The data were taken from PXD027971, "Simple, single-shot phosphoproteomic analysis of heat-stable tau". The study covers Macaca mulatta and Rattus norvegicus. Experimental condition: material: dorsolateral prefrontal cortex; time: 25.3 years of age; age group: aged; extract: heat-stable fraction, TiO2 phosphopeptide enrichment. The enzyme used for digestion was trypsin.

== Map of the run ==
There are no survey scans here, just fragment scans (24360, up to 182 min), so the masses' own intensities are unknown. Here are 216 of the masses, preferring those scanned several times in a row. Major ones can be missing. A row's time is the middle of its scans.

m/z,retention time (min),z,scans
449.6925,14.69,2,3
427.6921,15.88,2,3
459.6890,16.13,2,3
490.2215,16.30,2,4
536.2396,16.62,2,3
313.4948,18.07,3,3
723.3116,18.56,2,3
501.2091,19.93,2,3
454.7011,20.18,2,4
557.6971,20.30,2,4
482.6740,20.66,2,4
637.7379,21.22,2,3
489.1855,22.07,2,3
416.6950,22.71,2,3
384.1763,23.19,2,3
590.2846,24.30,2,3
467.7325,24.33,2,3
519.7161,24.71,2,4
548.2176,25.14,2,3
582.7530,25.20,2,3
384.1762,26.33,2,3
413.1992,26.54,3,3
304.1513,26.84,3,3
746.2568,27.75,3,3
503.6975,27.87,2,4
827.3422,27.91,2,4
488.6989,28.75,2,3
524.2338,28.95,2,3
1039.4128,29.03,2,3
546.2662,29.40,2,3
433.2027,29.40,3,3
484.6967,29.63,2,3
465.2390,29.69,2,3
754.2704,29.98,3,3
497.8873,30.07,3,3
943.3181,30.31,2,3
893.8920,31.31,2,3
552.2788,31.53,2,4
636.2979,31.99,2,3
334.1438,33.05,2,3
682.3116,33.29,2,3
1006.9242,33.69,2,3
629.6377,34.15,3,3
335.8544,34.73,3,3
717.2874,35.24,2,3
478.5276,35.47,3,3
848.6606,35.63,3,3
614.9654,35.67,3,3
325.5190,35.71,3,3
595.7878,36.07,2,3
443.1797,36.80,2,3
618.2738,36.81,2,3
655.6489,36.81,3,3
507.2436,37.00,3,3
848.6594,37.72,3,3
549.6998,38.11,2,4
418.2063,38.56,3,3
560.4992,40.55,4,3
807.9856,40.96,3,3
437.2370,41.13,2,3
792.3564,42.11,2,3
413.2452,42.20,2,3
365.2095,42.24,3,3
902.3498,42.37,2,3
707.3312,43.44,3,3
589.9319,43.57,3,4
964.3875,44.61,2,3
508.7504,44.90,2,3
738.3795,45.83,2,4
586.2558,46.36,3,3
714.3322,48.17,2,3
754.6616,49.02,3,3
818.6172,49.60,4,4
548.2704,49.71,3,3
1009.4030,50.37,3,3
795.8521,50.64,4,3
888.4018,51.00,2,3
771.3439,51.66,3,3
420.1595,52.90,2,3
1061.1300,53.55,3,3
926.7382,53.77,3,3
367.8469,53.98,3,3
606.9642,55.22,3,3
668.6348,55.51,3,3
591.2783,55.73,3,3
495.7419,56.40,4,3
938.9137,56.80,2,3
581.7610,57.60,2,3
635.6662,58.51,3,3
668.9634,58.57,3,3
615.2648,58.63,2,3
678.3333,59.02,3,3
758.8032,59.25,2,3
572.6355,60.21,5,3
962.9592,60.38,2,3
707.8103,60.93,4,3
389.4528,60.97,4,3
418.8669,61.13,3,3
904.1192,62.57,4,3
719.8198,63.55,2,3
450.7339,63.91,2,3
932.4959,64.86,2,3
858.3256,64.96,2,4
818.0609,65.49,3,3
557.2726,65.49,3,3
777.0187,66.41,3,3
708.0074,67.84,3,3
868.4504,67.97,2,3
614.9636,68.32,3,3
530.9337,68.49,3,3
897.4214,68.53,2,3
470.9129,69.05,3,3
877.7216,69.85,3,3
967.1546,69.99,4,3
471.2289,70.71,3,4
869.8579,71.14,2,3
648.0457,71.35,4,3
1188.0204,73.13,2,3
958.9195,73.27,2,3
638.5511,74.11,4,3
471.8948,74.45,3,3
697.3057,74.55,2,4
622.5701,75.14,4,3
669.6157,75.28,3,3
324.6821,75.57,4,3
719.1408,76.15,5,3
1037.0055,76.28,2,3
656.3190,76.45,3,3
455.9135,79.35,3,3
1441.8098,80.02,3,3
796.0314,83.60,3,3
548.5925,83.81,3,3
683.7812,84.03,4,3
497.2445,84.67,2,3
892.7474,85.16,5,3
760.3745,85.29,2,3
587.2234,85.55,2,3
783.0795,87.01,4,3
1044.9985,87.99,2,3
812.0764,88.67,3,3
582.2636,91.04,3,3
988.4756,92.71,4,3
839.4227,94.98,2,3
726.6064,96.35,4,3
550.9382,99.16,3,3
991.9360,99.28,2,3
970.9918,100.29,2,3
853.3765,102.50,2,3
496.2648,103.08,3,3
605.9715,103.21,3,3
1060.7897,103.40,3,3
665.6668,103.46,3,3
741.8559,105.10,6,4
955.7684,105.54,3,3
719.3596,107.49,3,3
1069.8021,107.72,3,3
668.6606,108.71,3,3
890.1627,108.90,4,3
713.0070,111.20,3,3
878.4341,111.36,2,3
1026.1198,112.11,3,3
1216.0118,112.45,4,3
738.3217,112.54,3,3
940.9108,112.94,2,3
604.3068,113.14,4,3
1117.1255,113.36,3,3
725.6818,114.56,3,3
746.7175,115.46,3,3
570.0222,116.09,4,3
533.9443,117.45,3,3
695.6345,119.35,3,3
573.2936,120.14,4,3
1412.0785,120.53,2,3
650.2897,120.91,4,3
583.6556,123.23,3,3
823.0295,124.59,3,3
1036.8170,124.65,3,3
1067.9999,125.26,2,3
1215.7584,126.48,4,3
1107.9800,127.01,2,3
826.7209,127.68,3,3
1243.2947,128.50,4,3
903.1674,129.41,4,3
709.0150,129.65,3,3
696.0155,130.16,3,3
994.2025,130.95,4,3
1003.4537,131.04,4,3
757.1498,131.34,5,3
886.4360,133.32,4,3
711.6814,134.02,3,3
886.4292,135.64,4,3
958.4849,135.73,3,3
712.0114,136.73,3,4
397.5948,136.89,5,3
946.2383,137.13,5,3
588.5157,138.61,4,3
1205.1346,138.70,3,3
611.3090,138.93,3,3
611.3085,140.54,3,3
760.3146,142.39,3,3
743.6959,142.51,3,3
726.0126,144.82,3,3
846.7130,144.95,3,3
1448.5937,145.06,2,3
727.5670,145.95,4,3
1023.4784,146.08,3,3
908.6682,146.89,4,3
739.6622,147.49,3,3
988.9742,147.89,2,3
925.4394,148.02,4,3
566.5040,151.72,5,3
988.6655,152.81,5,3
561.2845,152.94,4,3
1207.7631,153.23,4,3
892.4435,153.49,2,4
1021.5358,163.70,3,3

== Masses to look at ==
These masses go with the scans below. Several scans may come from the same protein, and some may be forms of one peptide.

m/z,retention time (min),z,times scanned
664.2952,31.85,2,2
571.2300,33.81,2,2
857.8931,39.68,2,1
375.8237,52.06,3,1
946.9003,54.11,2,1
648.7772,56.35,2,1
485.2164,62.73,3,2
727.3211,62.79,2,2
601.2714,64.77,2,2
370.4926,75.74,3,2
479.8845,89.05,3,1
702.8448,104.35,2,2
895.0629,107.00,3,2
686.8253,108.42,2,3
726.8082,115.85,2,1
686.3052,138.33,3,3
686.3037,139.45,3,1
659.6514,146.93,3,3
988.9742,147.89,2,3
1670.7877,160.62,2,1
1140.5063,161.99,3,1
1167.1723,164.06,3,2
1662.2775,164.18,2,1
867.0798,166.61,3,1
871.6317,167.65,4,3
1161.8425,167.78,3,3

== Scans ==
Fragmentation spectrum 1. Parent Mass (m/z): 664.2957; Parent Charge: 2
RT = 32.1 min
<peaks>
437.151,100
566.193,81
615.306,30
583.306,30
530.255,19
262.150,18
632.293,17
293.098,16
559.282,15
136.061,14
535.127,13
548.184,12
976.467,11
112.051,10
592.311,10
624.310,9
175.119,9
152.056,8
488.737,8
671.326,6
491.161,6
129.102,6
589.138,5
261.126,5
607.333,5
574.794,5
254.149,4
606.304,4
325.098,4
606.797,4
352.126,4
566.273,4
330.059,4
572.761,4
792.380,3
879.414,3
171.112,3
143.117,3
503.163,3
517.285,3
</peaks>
Fragment assignments:
mz,ion
175.119,y1 +R
262.150,y2 +S
792.380,y7
879.414,y8 +S
976.467,y9 +P
488.737,y9^2
171.112,b2 +AV
352.126,b3 +T(+79.97)
559.282,y5-17
530.255,y10-98^2
254.149,b3-98
143.117,a2
615.306,precursor-98^2
Shortlist: {"AVT(+79.97)PSSEAKDSR": "99%"}

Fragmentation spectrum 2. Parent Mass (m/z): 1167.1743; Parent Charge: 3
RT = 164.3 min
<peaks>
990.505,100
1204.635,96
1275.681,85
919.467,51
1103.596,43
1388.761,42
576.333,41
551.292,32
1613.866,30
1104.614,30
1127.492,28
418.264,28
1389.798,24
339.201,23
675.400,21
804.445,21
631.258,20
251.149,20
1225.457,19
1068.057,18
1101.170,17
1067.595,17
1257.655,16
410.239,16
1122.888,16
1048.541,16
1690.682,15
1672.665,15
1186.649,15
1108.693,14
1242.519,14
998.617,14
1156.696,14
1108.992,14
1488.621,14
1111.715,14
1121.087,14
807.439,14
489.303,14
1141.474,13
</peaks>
Fragment assignments:
mz,ion
418.264,y4
489.303,y5 +A
576.333,y6 +S
675.400,y7 +V
804.445,y8 +E
919.467,y9 +D
990.505,y10 +A
1103.596,y11 +L
1204.635,y12 +T
1275.681,y13 +A
1388.761,y14 +L
1613.866,y16 +PQ
807.439,y16^2
251.149,b2 +HL
551.292,b5 +SNV
1257.655,y13-18
1225.457,b11-18
339.201,int PQL
410.239,int PQLA
Shortlist: {"HLSNVS(+79.97)S(+79.97)TGSIDM(+15.99)VDS(+79.97)PQLATLADEVSASLAK": "10%", "HLSNVS(+79.97)S(+79.97)TGS(+79.97)IDM(+15.99)VDSPQLATLADEVSASLAK": "5%", "HLS(+79.97)NVSS(+79.97)TGSIDM(+15.99)VDS(+79.97)PQLATLADEVSASLAK": "5%", "HLSNVSS(+79.97)TGS(+79.97)IDM(+15.99)VDS(+79.97)PQLATLADEVSASLAK": "5%"}
Localization is not certain.

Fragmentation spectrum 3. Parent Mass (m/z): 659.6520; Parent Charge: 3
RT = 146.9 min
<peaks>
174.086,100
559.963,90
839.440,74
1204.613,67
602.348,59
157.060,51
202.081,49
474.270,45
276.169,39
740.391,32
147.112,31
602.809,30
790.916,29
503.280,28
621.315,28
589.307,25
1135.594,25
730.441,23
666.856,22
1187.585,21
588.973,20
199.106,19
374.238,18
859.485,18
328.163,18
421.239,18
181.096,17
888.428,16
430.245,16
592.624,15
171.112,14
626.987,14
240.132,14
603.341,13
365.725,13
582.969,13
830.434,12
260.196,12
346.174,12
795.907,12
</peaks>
Fragment assignments:
mz,ion
147.112,y1 +K
260.196,y2 +L
374.238,y3 +N
503.280,y4 +E
602.348,y5 +V
730.441,y6 +K
365.725,y6^2
859.485,y7 +E
430.245,y7^2
1135.594,y9 +FE
888.428,y14^2
592.624,y14^3
202.081,b2 +NS
421.239,y7-18^2
1204.613,y10-98
602.809,y10-98^2
666.856,y11-98^2
740.391,y12-98^2
790.916,y13-98^2
839.440,y14-98^2
174.086,a2
626.987,precursor-98^3
171.112,int PT-28
181.096,int PT-18
199.106,int PT
276.169,int FK
328.163,int PTF-18
346.174,int PTF
474.270,int PTFK
Shortlist: {"NSPTFKS(+79.97)FEEKVENLK": "99%"}

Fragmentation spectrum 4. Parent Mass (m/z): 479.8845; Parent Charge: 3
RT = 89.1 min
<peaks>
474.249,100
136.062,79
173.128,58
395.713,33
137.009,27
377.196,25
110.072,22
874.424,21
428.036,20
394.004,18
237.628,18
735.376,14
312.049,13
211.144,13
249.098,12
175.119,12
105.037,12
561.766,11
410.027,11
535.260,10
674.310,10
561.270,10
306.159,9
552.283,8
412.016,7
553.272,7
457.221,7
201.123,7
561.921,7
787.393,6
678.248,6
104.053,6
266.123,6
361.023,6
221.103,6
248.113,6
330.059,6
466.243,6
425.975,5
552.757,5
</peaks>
Fragment assignments:
mz,ion
175.119,y1 +R
306.159,y2 +M
377.196,y3 +A
474.249,y4 +P
237.628,y4^2
201.123,b2 +SI
466.243,b4 +QH
553.272,b5 +S
457.221,y4-17
674.310,y6-98
787.393,y7-98
874.424,y8-98
535.260,b5-18
735.376,b7-98
173.128,a2
266.123,int QH
104.053,immonium M
110.072,immonium H
Shortlist: {"SIQHSIS(+79.97)MPAMR": "98%"}

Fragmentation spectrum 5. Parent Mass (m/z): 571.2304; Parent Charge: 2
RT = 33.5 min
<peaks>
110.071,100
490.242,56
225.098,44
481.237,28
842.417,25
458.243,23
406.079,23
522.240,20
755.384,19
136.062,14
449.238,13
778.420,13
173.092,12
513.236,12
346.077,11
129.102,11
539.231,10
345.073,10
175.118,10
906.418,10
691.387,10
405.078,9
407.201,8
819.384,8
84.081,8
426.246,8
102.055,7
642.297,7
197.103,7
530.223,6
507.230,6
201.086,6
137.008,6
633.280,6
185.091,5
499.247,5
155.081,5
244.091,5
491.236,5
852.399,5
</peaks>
Fragment assignments:
mz,ion
175.118,y1 +R
490.242,y4 +PAM(+15.99)
225.098,b2 +HS
426.246,y4-64
819.384,y7-98
906.418,y8-98
407.201,b4-98
244.091,b4-18^2
197.103,a2
522.240,precursor-98^2
539.231,precursor-64^2
110.071,immonium H
Shortlist: {"HSIS(+79.97)M(+15.99)PAM(+15.99)R": "98%"}

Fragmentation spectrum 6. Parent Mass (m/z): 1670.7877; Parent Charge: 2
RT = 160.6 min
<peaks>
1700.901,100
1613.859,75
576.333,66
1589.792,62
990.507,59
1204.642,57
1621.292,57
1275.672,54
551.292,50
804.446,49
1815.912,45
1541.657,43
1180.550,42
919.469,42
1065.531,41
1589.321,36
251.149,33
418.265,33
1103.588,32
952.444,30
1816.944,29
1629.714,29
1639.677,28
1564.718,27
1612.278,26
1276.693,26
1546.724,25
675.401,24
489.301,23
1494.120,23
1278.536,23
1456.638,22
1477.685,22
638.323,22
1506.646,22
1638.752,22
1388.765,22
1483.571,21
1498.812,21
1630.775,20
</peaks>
Fragment assignments:
mz,ion
418.265,y4
489.301,y5 +A
576.333,y6 +S
675.401,y7 +V
804.446,y8 +E
919.469,y9 +D
990.507,y10 +A
1103.588,y11 +L
1204.642,y12 +T
1275.672,y13 +A
1388.765,y14 +L
1613.859,y16 +PQ
1700.901,y17 +S
1815.912,y18 +D
251.149,b2 +HL
551.292,b5 +SNV
638.323,b6 +S
1278.536,b12
1639.677,b15 +M(+15.99)VD
1498.812,y15-18
952.444,b10-98
1065.531,b11-98
1180.550,b12-98
1621.292,precursor-98^2
Shortlist: {"HLSNVSSTGS(+79.97)IDM(+15.99)VDSPQLATLADEVSASLAK isolated at M+1": "45%", "HLSNVSS(+79.97)TGSIDM(+15.99)VDSPQLATLADEVSASLAK isolated at M+1": "30%", "HLSNVSST(+79.97)GSIDM(+15.99)VDSPQLATLADEVSASLAK isolated at M+1": "15%"}
Localization is not certain.

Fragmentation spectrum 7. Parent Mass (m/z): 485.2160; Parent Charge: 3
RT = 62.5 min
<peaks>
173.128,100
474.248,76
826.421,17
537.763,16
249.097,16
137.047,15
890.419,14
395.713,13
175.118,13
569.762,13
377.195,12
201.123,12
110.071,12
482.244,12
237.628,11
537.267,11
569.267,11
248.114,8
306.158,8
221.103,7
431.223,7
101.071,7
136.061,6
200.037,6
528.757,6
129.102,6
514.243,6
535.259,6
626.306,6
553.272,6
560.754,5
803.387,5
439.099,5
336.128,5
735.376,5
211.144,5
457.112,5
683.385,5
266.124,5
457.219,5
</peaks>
Relative to scan 4, the neutral mass is about 15.99 Da heavier. Recurring here: scan 4's b2, b5, y1, y2, y3, y4 and y4^2.
Fragment assignments:
mz,ion
175.118,y1 +R
306.158,y2 +M
377.195,y3 +A
474.248,y4 +P
237.628,y4^2
201.123,b2 +SI
553.272,b5 +QHS
457.219,y4-17
803.387,y7-98
890.419,y8-98
514.243,y9-98^2
535.259,b5-18
735.376,b7-98
173.128,a2
266.124,int QH
101.071,immonium Q
110.071,immonium H
Shortlist: {"SIQHSIS(+79.97)M(+15.99)PAMR": "95%"}

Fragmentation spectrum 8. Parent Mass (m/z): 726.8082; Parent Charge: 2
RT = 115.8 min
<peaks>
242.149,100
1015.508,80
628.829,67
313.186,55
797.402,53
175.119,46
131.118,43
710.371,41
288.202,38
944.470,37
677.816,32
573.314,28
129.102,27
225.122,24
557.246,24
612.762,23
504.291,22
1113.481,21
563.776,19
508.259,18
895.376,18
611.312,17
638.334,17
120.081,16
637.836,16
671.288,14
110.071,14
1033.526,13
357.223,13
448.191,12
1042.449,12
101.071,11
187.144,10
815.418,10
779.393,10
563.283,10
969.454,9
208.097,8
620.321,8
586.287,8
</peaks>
Fragment assignments:
mz,ion
175.119,y1 +R
288.202,y2 +I
242.149,b2 +LQ
313.186,b3 +A
357.223,y3-98
504.291,y4-98
671.288,y5-98
895.376,y7-98
448.191,y7-98^2
1042.449,y8-98
1113.481,y9-98
557.246,y9-98^2
225.122,b2-17
677.816,precursor-98^2
101.071,immonium Q
110.071,immonium H
120.081,immonium F
Shortlist: {"LQAFSHS(+79.97)FS(+79.97)IR": "80%", "LQAFS(+79.97)HSFS(+79.97)IR": "15%"}
Localization is not certain.

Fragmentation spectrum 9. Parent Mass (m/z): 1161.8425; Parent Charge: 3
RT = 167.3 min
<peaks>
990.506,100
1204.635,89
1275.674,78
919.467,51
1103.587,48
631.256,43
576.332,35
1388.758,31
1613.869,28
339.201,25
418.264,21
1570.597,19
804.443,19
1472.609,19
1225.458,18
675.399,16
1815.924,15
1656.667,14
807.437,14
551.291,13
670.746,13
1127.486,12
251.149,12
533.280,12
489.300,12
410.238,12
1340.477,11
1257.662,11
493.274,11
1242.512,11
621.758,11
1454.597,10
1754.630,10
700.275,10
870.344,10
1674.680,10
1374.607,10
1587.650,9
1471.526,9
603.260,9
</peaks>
Fragment assignments:
mz,ion
418.264,y4
489.300,y5 +A
576.332,y6 +S
675.399,y7 +V
804.443,y8 +E
919.467,y9 +D
990.506,y10 +A
1103.587,y11 +L
1204.635,y12 +T
1275.674,y13 +A
1388.758,y14 +L
1613.869,y16 +PQ
807.437,y16^2
1815.924,y18 +DS
251.149,b2 +HL
631.256,b5 +S(+79.97)NV
1454.597,b26^2
1257.662,y13-18
533.280,b5-98
700.275,b6-98
1225.458,b11-98
1340.477,b12-98
670.746,b12-98^2
1471.526,b13-98
1570.597,b14-98
603.260,a5
339.201,int PQL
410.238,int PQLA
Shortlist: {"HLS(+79.97)NVS(+79.97)S(+79.97)TGSIDMVDSPQLATLADEVSASLAK": "20%", "HLS(+79.97)NVSS(+79.97)TGS(+79.97)IDMVDSPQLATLADEVSASLAK": "20%", "HLS(+79.97)NVS(+79.97)STGS(+79.97)IDMVDSPQLATLADEVSASLAK": "20%", "HLS(+79.97)NVSST(+79.97)GS(+79.97)IDMVDSPQLATLADEVSASLAK": "10%"}
Localization is not certain.

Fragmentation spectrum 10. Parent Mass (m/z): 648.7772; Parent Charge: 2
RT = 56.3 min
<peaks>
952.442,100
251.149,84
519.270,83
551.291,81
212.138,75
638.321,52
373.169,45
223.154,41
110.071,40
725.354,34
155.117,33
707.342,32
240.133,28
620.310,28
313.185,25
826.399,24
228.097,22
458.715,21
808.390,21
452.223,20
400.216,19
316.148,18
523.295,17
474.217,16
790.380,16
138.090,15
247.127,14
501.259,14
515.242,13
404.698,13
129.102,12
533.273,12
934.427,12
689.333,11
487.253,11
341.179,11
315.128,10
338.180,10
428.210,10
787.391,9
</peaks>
Fragment assignments:
mz,ion
247.127,y2 +ID
251.149,b2 +HL
338.180,b3 +S
452.223,b4 +N
551.291,b5 +V
638.321,b6 +S
725.354,b7 +S
826.399,b8 +T
316.148,y3-98
373.169,y4-98
474.217,y5-98
620.310,b6-18
707.342,b7-18
808.390,b8-18
404.698,b8-18^2
952.442,b10-98
223.154,a2
523.295,a5
110.071,immonium H
Shortlist: {"HLSNVSSTGS(+79.97)ID": "99%"}

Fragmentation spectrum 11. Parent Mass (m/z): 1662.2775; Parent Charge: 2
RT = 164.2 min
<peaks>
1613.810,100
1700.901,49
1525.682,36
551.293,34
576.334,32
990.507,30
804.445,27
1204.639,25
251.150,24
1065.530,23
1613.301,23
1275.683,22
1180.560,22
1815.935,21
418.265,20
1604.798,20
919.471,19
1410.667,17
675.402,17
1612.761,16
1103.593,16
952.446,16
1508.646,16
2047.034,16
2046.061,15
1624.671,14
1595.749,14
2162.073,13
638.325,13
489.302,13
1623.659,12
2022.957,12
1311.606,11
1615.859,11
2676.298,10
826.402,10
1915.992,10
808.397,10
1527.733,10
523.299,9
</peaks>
Compared with scan 10, this peptide measures about 2027.00 Da heavier. The peaks in common include that scan's b2, b5, b6 and b8.
Fragment assignments:
mz,ion
418.265,y4
489.302,y5 +A
576.334,y6 +S
675.402,y7 +V
804.445,y8 +E
919.471,y9 +D
990.507,y10 +A
1103.593,y11 +L
1204.639,y12 +T
1275.683,y13 +A
1700.901,y17
1815.935,y18 +D
251.150,b2 +HL
551.293,b5 +SNV
638.325,b6 +S
826.402,b8 +ST
1508.646,b14
1623.659,b15 +D
808.397,b8-18
952.446,b10-98
1065.530,b11-98
1180.560,b12-98
1311.606,b13-98
1410.667,b14-98
1525.682,b15-98
523.299,a5
1613.301,precursor-98^2
1624.671,b15+i
Shortlist: {"HLSNVSSTGS(+79.97)IDMVDSPQLATLADEVSASLAK": "85%"}

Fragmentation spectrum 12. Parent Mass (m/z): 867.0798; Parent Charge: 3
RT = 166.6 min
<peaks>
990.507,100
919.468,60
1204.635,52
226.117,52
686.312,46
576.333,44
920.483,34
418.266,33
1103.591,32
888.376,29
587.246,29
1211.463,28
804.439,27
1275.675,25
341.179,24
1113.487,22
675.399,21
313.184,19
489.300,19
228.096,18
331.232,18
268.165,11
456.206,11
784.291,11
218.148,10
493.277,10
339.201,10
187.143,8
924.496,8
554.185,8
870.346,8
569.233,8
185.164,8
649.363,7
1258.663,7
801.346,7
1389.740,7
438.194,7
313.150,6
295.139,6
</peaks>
Relative to scan 11, this peptide measures about 724.32 Da lighter. Recurring here: that scan's y6, y7, y8, y9, y10, y11, y12 and y13.
Fragment assignments:
mz,ion
218.148,y2 +AK
331.232,y3 +L
418.266,y4 +S
489.300,y5 +A
576.333,y6 +S
675.399,y7 +V
804.439,y8 +E
919.468,y9 +D
990.507,y10 +A
1103.591,y11 +L
1204.635,y12 +T
1275.675,y13 +A
554.185,b5
784.291,b7 +MV
1211.463,b11
228.096,b3-98
341.179,b4-98
456.206,b5-98
587.246,b6-98
686.312,b7-98
801.346,b8-98
888.376,b9-98
1113.487,b11-98
226.117,int PQ
295.139,int SPQ-18
313.150,int SPQ
313.184,int QLA
339.201,int PQL
Shortlist: {"TGS(+79.97)IDMVDSPQLATLADEVSASLAK": "60%", "T(+79.97)GSIDMVDSPQLATLADEVSASLAK": "35%"}
Localization is not certain.

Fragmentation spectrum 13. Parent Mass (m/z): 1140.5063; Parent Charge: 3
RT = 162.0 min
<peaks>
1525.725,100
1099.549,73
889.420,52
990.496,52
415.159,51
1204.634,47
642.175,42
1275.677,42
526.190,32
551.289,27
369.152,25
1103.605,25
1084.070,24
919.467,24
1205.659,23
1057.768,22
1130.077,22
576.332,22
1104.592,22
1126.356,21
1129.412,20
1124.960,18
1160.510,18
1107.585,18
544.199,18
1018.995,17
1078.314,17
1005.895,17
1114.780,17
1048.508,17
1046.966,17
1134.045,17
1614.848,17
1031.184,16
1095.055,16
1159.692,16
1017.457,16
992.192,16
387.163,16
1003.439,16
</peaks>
Fragment assignments:
mz,ion
576.332,y6
919.467,y9 +DEV
990.496,y10 +A
1204.634,y12 +TL
1275.677,y13 +A
551.289,b5
Shortlist: {"HLSNVSS(+79.97)TGSIDM(+15.99)VDS(+79.97)PQLATLADEVSASLAK": "15%", "HLSNVS(+79.97)STGSIDM(+15.99)VDS(+79.97)PQLATLADEVSASLAK": "15%", "HLSNVSSTGS(+79.97)IDM(+15.99)VDS(+79.97)PQLATLADEVSASLAK": "10%", "HLSNVSST(+79.97)GSIDM(+15.99)VDS(+79.97)PQLATLADEVSASLAK": "5%"}
Localization is not certain.

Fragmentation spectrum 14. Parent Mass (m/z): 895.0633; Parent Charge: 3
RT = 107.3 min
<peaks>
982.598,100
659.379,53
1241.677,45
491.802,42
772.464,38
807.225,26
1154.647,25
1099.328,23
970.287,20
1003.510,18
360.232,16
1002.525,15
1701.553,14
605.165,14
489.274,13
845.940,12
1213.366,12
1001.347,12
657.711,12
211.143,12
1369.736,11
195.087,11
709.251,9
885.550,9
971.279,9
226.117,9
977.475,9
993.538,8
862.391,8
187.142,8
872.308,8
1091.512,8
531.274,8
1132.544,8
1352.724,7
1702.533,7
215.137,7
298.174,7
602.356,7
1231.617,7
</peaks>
Fragment assignments:
mz,ion
360.232,y3 +GKR
489.274,y4 +E
602.356,y5 +L
659.379,y6 +G
772.464,y7 +L
885.550,y8 +L
982.598,y9 +P
491.802,y9^2
1154.647,y11 +GD
1241.677,y12 +S
1369.736,y13 +Q
195.087,b2 +HG
605.165,b6
807.225,b8 +SD
970.287,b9 +Y
1099.328,b10 +E
1213.366,b11 +N
657.711,b12^2 +T
1701.553,b16
709.251,b8-98
872.308,b9-98
1001.347,b10-98
862.391,precursor-98^3
211.143,int PL
Shortlist: {"HGS(+79.97)GADSDYENTQSGDPLLGLEGKR": "95%", "HGSGADS(+79.97)DYENTQSGDPLLGLEGKR": "5%"}
Localization is not certain.

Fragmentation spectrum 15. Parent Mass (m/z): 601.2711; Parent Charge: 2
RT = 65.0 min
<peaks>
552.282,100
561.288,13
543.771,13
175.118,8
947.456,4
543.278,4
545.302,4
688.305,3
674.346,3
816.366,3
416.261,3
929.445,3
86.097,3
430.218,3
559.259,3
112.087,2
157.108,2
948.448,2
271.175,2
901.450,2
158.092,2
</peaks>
Fragment assignments:
mz,ion
175.118,y1 +R
416.261,y3 +QL
545.302,y4 +E
674.346,y5 +E
157.108,y1-18
158.092,y1-17
271.175,y2-17
947.456,y8-98
430.218,b4-98
559.259,b5-98
688.305,b6-98
816.366,b7-98
929.445,b8-98
552.282,precursor-98^2
86.097,immonium L/I
112.087,immonium R-17
Shortlist: {"RGFS(+79.97)EEQLR": "99%"}

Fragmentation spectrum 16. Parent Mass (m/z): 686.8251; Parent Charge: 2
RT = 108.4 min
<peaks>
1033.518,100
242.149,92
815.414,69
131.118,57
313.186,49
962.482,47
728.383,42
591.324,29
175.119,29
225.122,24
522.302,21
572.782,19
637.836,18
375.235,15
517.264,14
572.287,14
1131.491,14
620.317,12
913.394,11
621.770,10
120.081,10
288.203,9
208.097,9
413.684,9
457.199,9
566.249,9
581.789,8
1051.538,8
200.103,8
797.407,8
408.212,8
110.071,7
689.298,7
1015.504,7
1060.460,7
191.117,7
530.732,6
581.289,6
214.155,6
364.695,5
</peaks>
Fragment assignments:
mz,ion
175.119,y1 +R
288.203,y2 +I
375.235,y3 +S
522.302,y4 +F
689.298,y5 +S(+79.97)
413.684,y6^2 +H
913.394,y7 +S
457.199,y7^2
1060.460,y8 +F
530.732,y8^2
1131.491,y9 +A
566.249,y9^2
242.149,b2 +LQ
313.186,b3 +A
591.324,y5-98
728.383,y6-98
364.695,y6-98^2
815.414,y7-98
408.212,y7-98^2
962.482,y8-98
1033.518,y9-98
517.264,y9-98^2
581.289,y10-98^2
621.770,y10-17^2
225.122,b2-17
214.155,a2
637.836,precursor-98^2
200.103,int QA
110.071,immonium H
120.081,immonium F
Shortlist: {"LQAFSHS(+79.97)FSIR": "99%"}

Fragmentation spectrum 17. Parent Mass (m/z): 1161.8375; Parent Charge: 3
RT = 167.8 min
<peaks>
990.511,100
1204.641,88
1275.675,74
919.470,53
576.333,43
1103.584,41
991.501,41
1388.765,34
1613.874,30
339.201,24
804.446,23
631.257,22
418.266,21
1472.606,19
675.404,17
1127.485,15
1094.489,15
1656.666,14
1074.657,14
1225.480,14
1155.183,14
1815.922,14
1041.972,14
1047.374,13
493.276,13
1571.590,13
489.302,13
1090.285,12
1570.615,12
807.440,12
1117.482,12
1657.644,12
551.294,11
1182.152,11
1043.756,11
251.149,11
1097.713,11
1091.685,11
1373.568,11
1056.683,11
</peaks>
Fragment assignments:
mz,ion
418.266,y4
489.302,y5 +A
576.333,y6 +S
675.404,y7 +V
804.446,y8 +E
919.470,y9 +D
990.511,y10 +A
1103.584,y11 +L
1204.641,y12 +T
1275.675,y13 +A
1388.765,y14 +L
1613.874,y16 +PQ
807.440,y16^2
1815.922,y18 +DS
251.149,b2 +HL
631.257,b5 +S(+79.97)NV
1570.615,b14-98
339.201,int PQL
Shortlist: {"HLS(+79.97)NVSS(+79.97)TGS(+79.97)IDMVDSPQLATLADEVSASLAK": "15%", "HLSNVS(+79.97)S(+79.97)TGS(+79.97)IDMVDSPQLATLADEVSASLAK": "15%", "HLS(+79.97)NVS(+79.97)STGS(+79.97)IDMVDSPQLATLADEVSASLAK": "10%", "HLS(+79.97)NVS(+79.97)S(+79.97)TGSIDMVDSPQLATLADEVSASLAK": "10%"}
Localization is not certain.

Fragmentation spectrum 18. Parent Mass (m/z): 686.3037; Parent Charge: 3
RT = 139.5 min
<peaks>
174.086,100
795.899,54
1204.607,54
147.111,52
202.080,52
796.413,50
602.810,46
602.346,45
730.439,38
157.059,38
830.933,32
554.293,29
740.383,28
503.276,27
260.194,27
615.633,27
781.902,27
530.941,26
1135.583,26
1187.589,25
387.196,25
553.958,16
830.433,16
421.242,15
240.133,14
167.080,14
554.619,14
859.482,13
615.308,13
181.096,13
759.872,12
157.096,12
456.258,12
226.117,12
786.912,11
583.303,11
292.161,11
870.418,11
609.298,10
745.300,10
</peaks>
Relative to scan 3, this peptide measures about 79.96 Da heavier. Recurring here: that scan's b2, y1, y2, y4, y5, y6, y7 and y9.
Fragment assignments:
mz,ion
147.111,y1 +K
260.194,y2 +L
503.276,y4 +EN
602.346,y5 +V
730.439,y6 +K
859.482,y7 +E
1135.583,y9 +FE
202.080,b2 +NS
421.242,y7-18^2
1204.607,y10-98
602.810,y10-98^2
740.383,y12-98^2
174.086,a2
Shortlist: {"NSPT(+79.97)FKS(+79.97)FEEKVENLK": "65%", "NS(+79.97)PTFKS(+79.97)FEEKVENLK": "30%"}
Localization is not certain.

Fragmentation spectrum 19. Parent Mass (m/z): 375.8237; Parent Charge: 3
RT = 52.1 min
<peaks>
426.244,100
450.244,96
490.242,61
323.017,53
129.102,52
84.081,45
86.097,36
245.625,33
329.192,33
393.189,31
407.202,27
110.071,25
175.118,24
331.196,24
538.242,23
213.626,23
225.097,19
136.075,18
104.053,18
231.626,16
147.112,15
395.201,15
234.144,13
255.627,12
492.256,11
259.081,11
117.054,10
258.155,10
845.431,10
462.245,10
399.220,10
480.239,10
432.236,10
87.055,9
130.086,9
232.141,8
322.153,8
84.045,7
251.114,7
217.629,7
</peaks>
Relative to scan 5, this peptide measures about 16.00 Da lighter. The peaks in common include scan 5's b2, y1 and y4.
Fragment assignments:
mz,ion
175.118,y1 +R
322.153,y2 +M(+15.99)
393.189,y3 +A
490.242,y4 +P
245.625,y4^2
225.097,b2 +HS
258.155,y2-64
329.192,y3-64
426.244,y4-64
213.626,y4-64^2
407.202,b4-98
538.242,b5-98
86.097,immonium L/I
104.053,immonium M
110.071,immonium H
Shortlist: {"HSIS(+79.97)MPAM(+15.99)R": "90%", "HS(+79.97)ISMPAM(+15.99)R": "5%"}
Localization is not certain.

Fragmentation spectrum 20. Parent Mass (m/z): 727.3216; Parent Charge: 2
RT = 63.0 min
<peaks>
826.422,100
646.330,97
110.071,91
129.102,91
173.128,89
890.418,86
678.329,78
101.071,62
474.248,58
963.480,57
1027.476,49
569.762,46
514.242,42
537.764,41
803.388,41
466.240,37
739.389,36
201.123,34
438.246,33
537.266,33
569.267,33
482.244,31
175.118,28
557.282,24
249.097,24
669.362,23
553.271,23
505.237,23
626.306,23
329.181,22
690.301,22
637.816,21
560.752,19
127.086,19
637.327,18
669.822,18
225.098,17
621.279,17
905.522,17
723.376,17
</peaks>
The same neutral mass as scan 7, at another charge. The peaks in common include that scan's b2, b5, y1 and y4.
Fragment assignments:
mz,ion
175.118,y1 +R
474.248,y4 +PAM
621.279,y5 +M(+15.99)
201.123,b2 +SI
329.181,b3 +Q
466.240,b4 +H
553.271,b5 +S
557.282,y5-64
690.301,y6-98
803.388,y7-98
890.418,y8-98
1027.476,y9-98
514.242,y9-98^2
173.128,a2
438.246,a4
678.329,precursor-98^2
225.098,int HS
101.071,immonium Q
110.071,immonium H
Shortlist: {"SIQHSIS(+79.97)M(+15.99)PAMR": "95%"}

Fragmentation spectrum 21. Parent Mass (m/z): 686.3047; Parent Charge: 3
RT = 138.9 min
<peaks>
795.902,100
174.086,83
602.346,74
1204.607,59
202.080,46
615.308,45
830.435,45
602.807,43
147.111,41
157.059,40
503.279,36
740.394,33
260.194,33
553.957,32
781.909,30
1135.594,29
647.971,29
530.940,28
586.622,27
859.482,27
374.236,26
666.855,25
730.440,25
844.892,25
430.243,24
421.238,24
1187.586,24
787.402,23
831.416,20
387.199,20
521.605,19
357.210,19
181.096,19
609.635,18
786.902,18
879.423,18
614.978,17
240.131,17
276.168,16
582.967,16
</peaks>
Against scan 3, the neutral mass is about 79.96 Da heavier. Recurring here: scan 3's y2, y3, y4, y5, y6, y7, y7^2 and y9.
Fragment assignments:
mz,ion
147.111,y1 +K
260.194,y2 +L
374.236,y3 +N
503.279,y4 +E
602.346,y5 +V
730.440,y6 +K
859.482,y7 +E
430.243,y7^2
1135.594,y9 +FE
202.080,b2 +NS
357.210,y3-17
421.238,y7-18^2
1204.607,y10-98
602.807,y10-98^2
666.855,y11-98^2
740.394,y12-98^2
879.423,y14-98^2
174.086,a2
276.168,int FK
Shortlist: {"NSPT(+79.97)FKS(+79.97)FEEKVENLK": "90%", "NS(+79.97)PTFKS(+79.97)FEEKVENLK": "5%"}
Localization is not certain.

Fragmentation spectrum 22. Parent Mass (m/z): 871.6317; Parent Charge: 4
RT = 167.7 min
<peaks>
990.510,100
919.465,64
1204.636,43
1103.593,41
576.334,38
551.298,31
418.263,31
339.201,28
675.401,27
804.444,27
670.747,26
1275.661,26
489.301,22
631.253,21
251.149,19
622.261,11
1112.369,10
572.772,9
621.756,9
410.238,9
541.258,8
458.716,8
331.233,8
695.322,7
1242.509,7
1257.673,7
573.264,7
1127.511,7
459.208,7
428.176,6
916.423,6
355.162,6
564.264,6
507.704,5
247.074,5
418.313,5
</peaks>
Fragment assignments:
mz,ion
331.233,y3 +LAK
418.263,y4 +S
489.301,y5 +A
576.334,y6 +S
675.401,y7 +V
804.444,y8 +E
919.465,y9 +D
990.510,y10 +A
1103.593,y11 +L
1204.636,y12 +T
251.149,b2 +HL
631.253,b5 +S(+79.97)NV
1257.673,y13-18
1112.369,b10-98
670.747,b12-98^2
247.074,int DM
339.201,int PQL
410.238,int PQLA
428.176,int DSPQ
Shortlist: {"HLS(+79.97)NVSS(+79.97)TGS(+79.97)IDMVDSPQLATLADEVSASLAK": "10%", "HLSNVS(+79.97)S(+79.97)TGS(+79.97)IDMVDSPQLATLADEVSASLAK": "10%", "HLS(+79.97)NVS(+79.97)S(+79.97)TGSIDMVDSPQLATLADEVSASLAK": "10%", "HLS(+79.97)NVS(+79.97)STGS(+79.97)IDMVDSPQLATLADEVSASLAK": "5%"}
Localization is not certain.

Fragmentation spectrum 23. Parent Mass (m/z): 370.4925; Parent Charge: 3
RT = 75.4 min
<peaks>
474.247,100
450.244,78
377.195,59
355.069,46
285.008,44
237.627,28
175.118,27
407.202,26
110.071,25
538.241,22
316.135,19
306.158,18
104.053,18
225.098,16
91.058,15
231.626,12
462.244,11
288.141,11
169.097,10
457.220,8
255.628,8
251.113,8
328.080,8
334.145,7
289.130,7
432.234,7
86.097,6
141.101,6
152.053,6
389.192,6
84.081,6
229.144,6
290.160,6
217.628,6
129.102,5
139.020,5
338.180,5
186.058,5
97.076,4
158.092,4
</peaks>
Compared with scan 19, the neutral mass is about 15.99 Da lighter. Recurring here: that scan's b2 and y1. Shifted by that mass, divided by the ion's charge: that scan's y2 to 306.158, y3 to 377.195, y4 to 474.247, y4^2 to 237.627.
Fragment assignments:
mz,ion
175.118,y1 +R
306.158,y2 +M
377.195,y3 +A
474.247,y4 +P
237.627,y4^2
225.098,b2 +HS
338.180,b3 +I
158.092,y1-17
289.130,y2-17
457.220,y4-17
407.202,b4-98
538.241,b5-98
141.101,int PA-28
169.097,int PA
86.097,immonium L/I
104.053,immonium M
110.071,immonium H
Shortlist: {"HSIS(+79.97)MPAMR": "98%"}

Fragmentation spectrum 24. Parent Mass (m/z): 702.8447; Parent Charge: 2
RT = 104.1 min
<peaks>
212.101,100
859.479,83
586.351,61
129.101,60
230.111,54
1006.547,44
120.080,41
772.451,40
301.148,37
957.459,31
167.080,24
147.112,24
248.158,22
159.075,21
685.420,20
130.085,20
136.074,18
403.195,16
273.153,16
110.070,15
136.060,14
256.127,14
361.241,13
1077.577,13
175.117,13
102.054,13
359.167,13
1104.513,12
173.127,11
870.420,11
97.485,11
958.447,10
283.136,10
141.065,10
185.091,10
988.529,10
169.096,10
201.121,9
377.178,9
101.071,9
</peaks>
Fragment assignments:
mz,ion
147.112,y1 +K
248.158,y2 +T
361.241,y3 +I
870.420,y8
957.459,y9 +S
1104.513,y10 +F
159.075,b2 +AS
230.111,b3 +A
301.148,b4 +A
129.101,y1-18
130.085,y1-17
586.351,y6-98
685.420,y7-98
772.451,y8-98
859.479,y9-98
1006.547,y10-98
1077.577,y11-98
141.065,b2-18
212.101,b3-18
283.136,b4-18
273.153,a4
377.178,int SAAF
120.080,immonium F
Shortlist: {"ASAAFSSVGS(+79.97)VITK": "99%"}

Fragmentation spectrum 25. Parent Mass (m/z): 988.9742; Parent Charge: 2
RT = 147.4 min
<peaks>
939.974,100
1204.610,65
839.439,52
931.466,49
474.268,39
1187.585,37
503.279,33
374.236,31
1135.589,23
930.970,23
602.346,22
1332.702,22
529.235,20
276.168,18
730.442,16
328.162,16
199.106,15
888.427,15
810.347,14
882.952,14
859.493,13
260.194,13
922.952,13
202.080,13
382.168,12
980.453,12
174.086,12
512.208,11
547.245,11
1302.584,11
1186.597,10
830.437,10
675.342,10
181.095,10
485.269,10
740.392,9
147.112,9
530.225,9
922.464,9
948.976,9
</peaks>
Same neutral mass as scan 3, in a different charge state and at about the same time. Recurring here: scan 3's y1, y2, y3, y4, y5, y6, y9 and y14^2.
Fragment assignments:
mz,ion
147.112,y1 +K
260.194,y2 +L
374.236,y3 +N
503.279,y4 +E
602.346,y5 +V
730.442,y6 +K
1135.589,y9 +FEE
1302.584,y10 +S(+79.97)
888.427,y14^2
202.080,b2 +NS
547.245,b5 +PTF
675.342,b6 +K
485.269,y4-18
1204.610,y10-98
1332.702,y11-98
740.392,y12-98^2
839.439,y14-98^2
882.952,y15-98^2
382.168,b4-18
529.235,b5-18
530.225,b5-17
174.086,a2
939.974,precursor-98^2
980.453,precursor-17^2
181.095,int PT-18
199.106,int PT
276.168,int FK
474.268,int PTFK
Shortlist: {"NSPTFKS(+79.97)FEEKVENLK": "99%"}

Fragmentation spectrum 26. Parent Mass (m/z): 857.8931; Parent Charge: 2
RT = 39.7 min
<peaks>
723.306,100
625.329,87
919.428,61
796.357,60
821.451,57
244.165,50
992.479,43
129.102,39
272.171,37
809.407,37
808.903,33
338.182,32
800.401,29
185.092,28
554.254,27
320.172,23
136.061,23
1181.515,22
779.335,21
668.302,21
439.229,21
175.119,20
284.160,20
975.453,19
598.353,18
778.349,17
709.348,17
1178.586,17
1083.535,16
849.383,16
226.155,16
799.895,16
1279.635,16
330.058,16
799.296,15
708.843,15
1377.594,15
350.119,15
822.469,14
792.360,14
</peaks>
Fragment assignments:
mz,ion
244.165,y2 +PK
723.306,y6
919.428,y8 +PV
1377.594,y12
338.182,b3 +LSH
439.229,b4 +T
554.254,b5 +D
668.302,b6 +N
796.357,b7 +Q
992.479,b9 +PV
129.102,y1-18
226.155,y2-18
625.329,y6-98
821.451,y8-98
1178.586,y11-98
1279.635,y12-98
708.843,y13-98^2
320.172,b3-18
778.349,b7-18
779.335,b7-17
975.453,b9-17
808.903,precursor-98^2
849.383,precursor-17^2
185.092,int PS
284.160,int VPS
709.348,y13-98^2+i
809.407,precursor-98^2+i
Shortlist: {"LSHTDNQPVPSQS(+79.97)PK": "95%", "LSHTDNQPVPS(+79.97)QSPK": "5%"}
Localization is not certain.

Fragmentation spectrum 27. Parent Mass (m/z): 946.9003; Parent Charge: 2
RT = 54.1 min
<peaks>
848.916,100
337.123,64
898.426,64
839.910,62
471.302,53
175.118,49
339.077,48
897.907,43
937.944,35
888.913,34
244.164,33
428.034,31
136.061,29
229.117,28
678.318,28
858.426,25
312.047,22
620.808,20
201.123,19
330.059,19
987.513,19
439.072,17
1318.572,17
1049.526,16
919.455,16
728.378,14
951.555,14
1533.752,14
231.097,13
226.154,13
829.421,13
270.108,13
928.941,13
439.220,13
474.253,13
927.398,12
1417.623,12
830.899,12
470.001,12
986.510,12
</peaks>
Fragment assignments:
mz,ion
175.118,y1 +R
471.302,y4 +PAK
229.117,b2 +EV
728.378,y7-98
439.220,b4-18
201.123,a2
897.907,precursor-98^2
Shortlist: {"EVIDAS(+79.97)DKEGMS(+79.97)PAKR": "90%"}

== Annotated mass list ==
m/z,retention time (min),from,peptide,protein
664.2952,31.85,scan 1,AVT(+79.97)PSSEAKDSR,ATXN2
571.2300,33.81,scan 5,HSIS(+79.97)M(+15.99)PAM(+15.99)R,TPD52
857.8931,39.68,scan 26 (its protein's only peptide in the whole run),LSHTDNQPVPSQS(+79.97)PK (site uncertain),ICA1L (rests on one peptide)
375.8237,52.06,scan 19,HSIS(+79.97)MPAM(+15.99)R (site uncertain),TPD52
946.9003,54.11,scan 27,EVIDAS(+79.97)DKEGMS(+79.97)PAKR,PRP4K
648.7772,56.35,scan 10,HLSNVSSTGS(+79.97)ID,MAPT
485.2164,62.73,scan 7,SIQHSIS(+79.97)M(+15.99)PAMR,TPD52
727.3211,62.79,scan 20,SIQHSIS(+79.97)M(+15.99)PAMR,TPD52
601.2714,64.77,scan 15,RGFS(+79.97)EEQLR,Transgelin (A0A8J8Y7B5)
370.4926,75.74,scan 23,HSIS(+79.97)MPAMR,TPD52
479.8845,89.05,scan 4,SIQHSIS(+79.97)MPAMR,TPD52
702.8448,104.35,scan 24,ASAAFSSVGS(+79.97)VITK,TPD52
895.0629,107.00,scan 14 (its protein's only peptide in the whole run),HGS(+79.97)GADSDYENTQSGDPLLGLEGKR (site uncertain),Arf-GAP domain-containing protein (G7NGS2) (rests on one peptide)
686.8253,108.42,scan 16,LQAFSHS(+79.97)FSIR,TPD52
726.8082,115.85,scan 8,LQAFSHS(+79.97)FS(+79.97)IR (site uncertain),TPD52
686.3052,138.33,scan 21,NSPT(+79.97)FKS(+79.97)FEEKVENLK (site uncertain),TPD52
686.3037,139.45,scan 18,NSPT(+79.97)FKS(+79.97)FEEKVENLK (site uncertain),TPD52
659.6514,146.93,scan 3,NSPTFKS(+79.97)FEEKVENLK,TPD52
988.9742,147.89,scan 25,NSPTFKS(+79.97)FEEKVENLK,TPD52
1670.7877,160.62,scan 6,HLSNVSSTGS(+79.97)IDM(+15.99)VDSPQLATLADEVSASLAK isolated at M+1 (site uncertain),MAPT
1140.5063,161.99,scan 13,HLSNVSS(+79.97)TGSIDM(+15.99)VDS(+79.97)PQLATLADEVSASLAK (only a guess),"MAPT, if the peptide is right"
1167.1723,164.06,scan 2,HLSNVS(+79.97)S(+79.97)TGSIDM(+15.99)VDS(+79.97)PQLATLADEVSASLAK (only a guess),"MAPT, if the peptide is right"
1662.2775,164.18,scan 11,HLSNVSSTGS(+79.97)IDMVDSPQLATLADEVSASLAK,MAPT
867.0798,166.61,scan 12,TGS(+79.97)IDMVDSPQLATLADEVSASLAK (site uncertain),MAPT
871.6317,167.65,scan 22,HLS(+79.97)NVSS(+79.97)TGS(+79.97)IDMVDSPQLATLADEVSASLAK (only a guess),"MAPT, if the peptide is right"
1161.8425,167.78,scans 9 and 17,HLS(+79.97)NVS(+79.97)S(+79.97)TGSIDMVDSPQLATLADEVSASLAK (only a guess),"MAPT, if the peptide is right"

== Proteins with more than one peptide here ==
- Scans 3, 4, 5, 7, 8, 16, 18, 19, 20, 21, 23, 24 and 25: 5 peptides of Tumor protein D52 (TPD52, A0A5F7ZU92). These scans cover residues 263-276 and 283-321 of its 360 residues.
- Scans 6, 10, 11 and 12: 3 peptides of Microtubule-associated protein tau (MAPT, P57786). These scans cover residues 425-456 of its 459 residues. Scans 2, 9, 13, 17 and 22 may belong here too.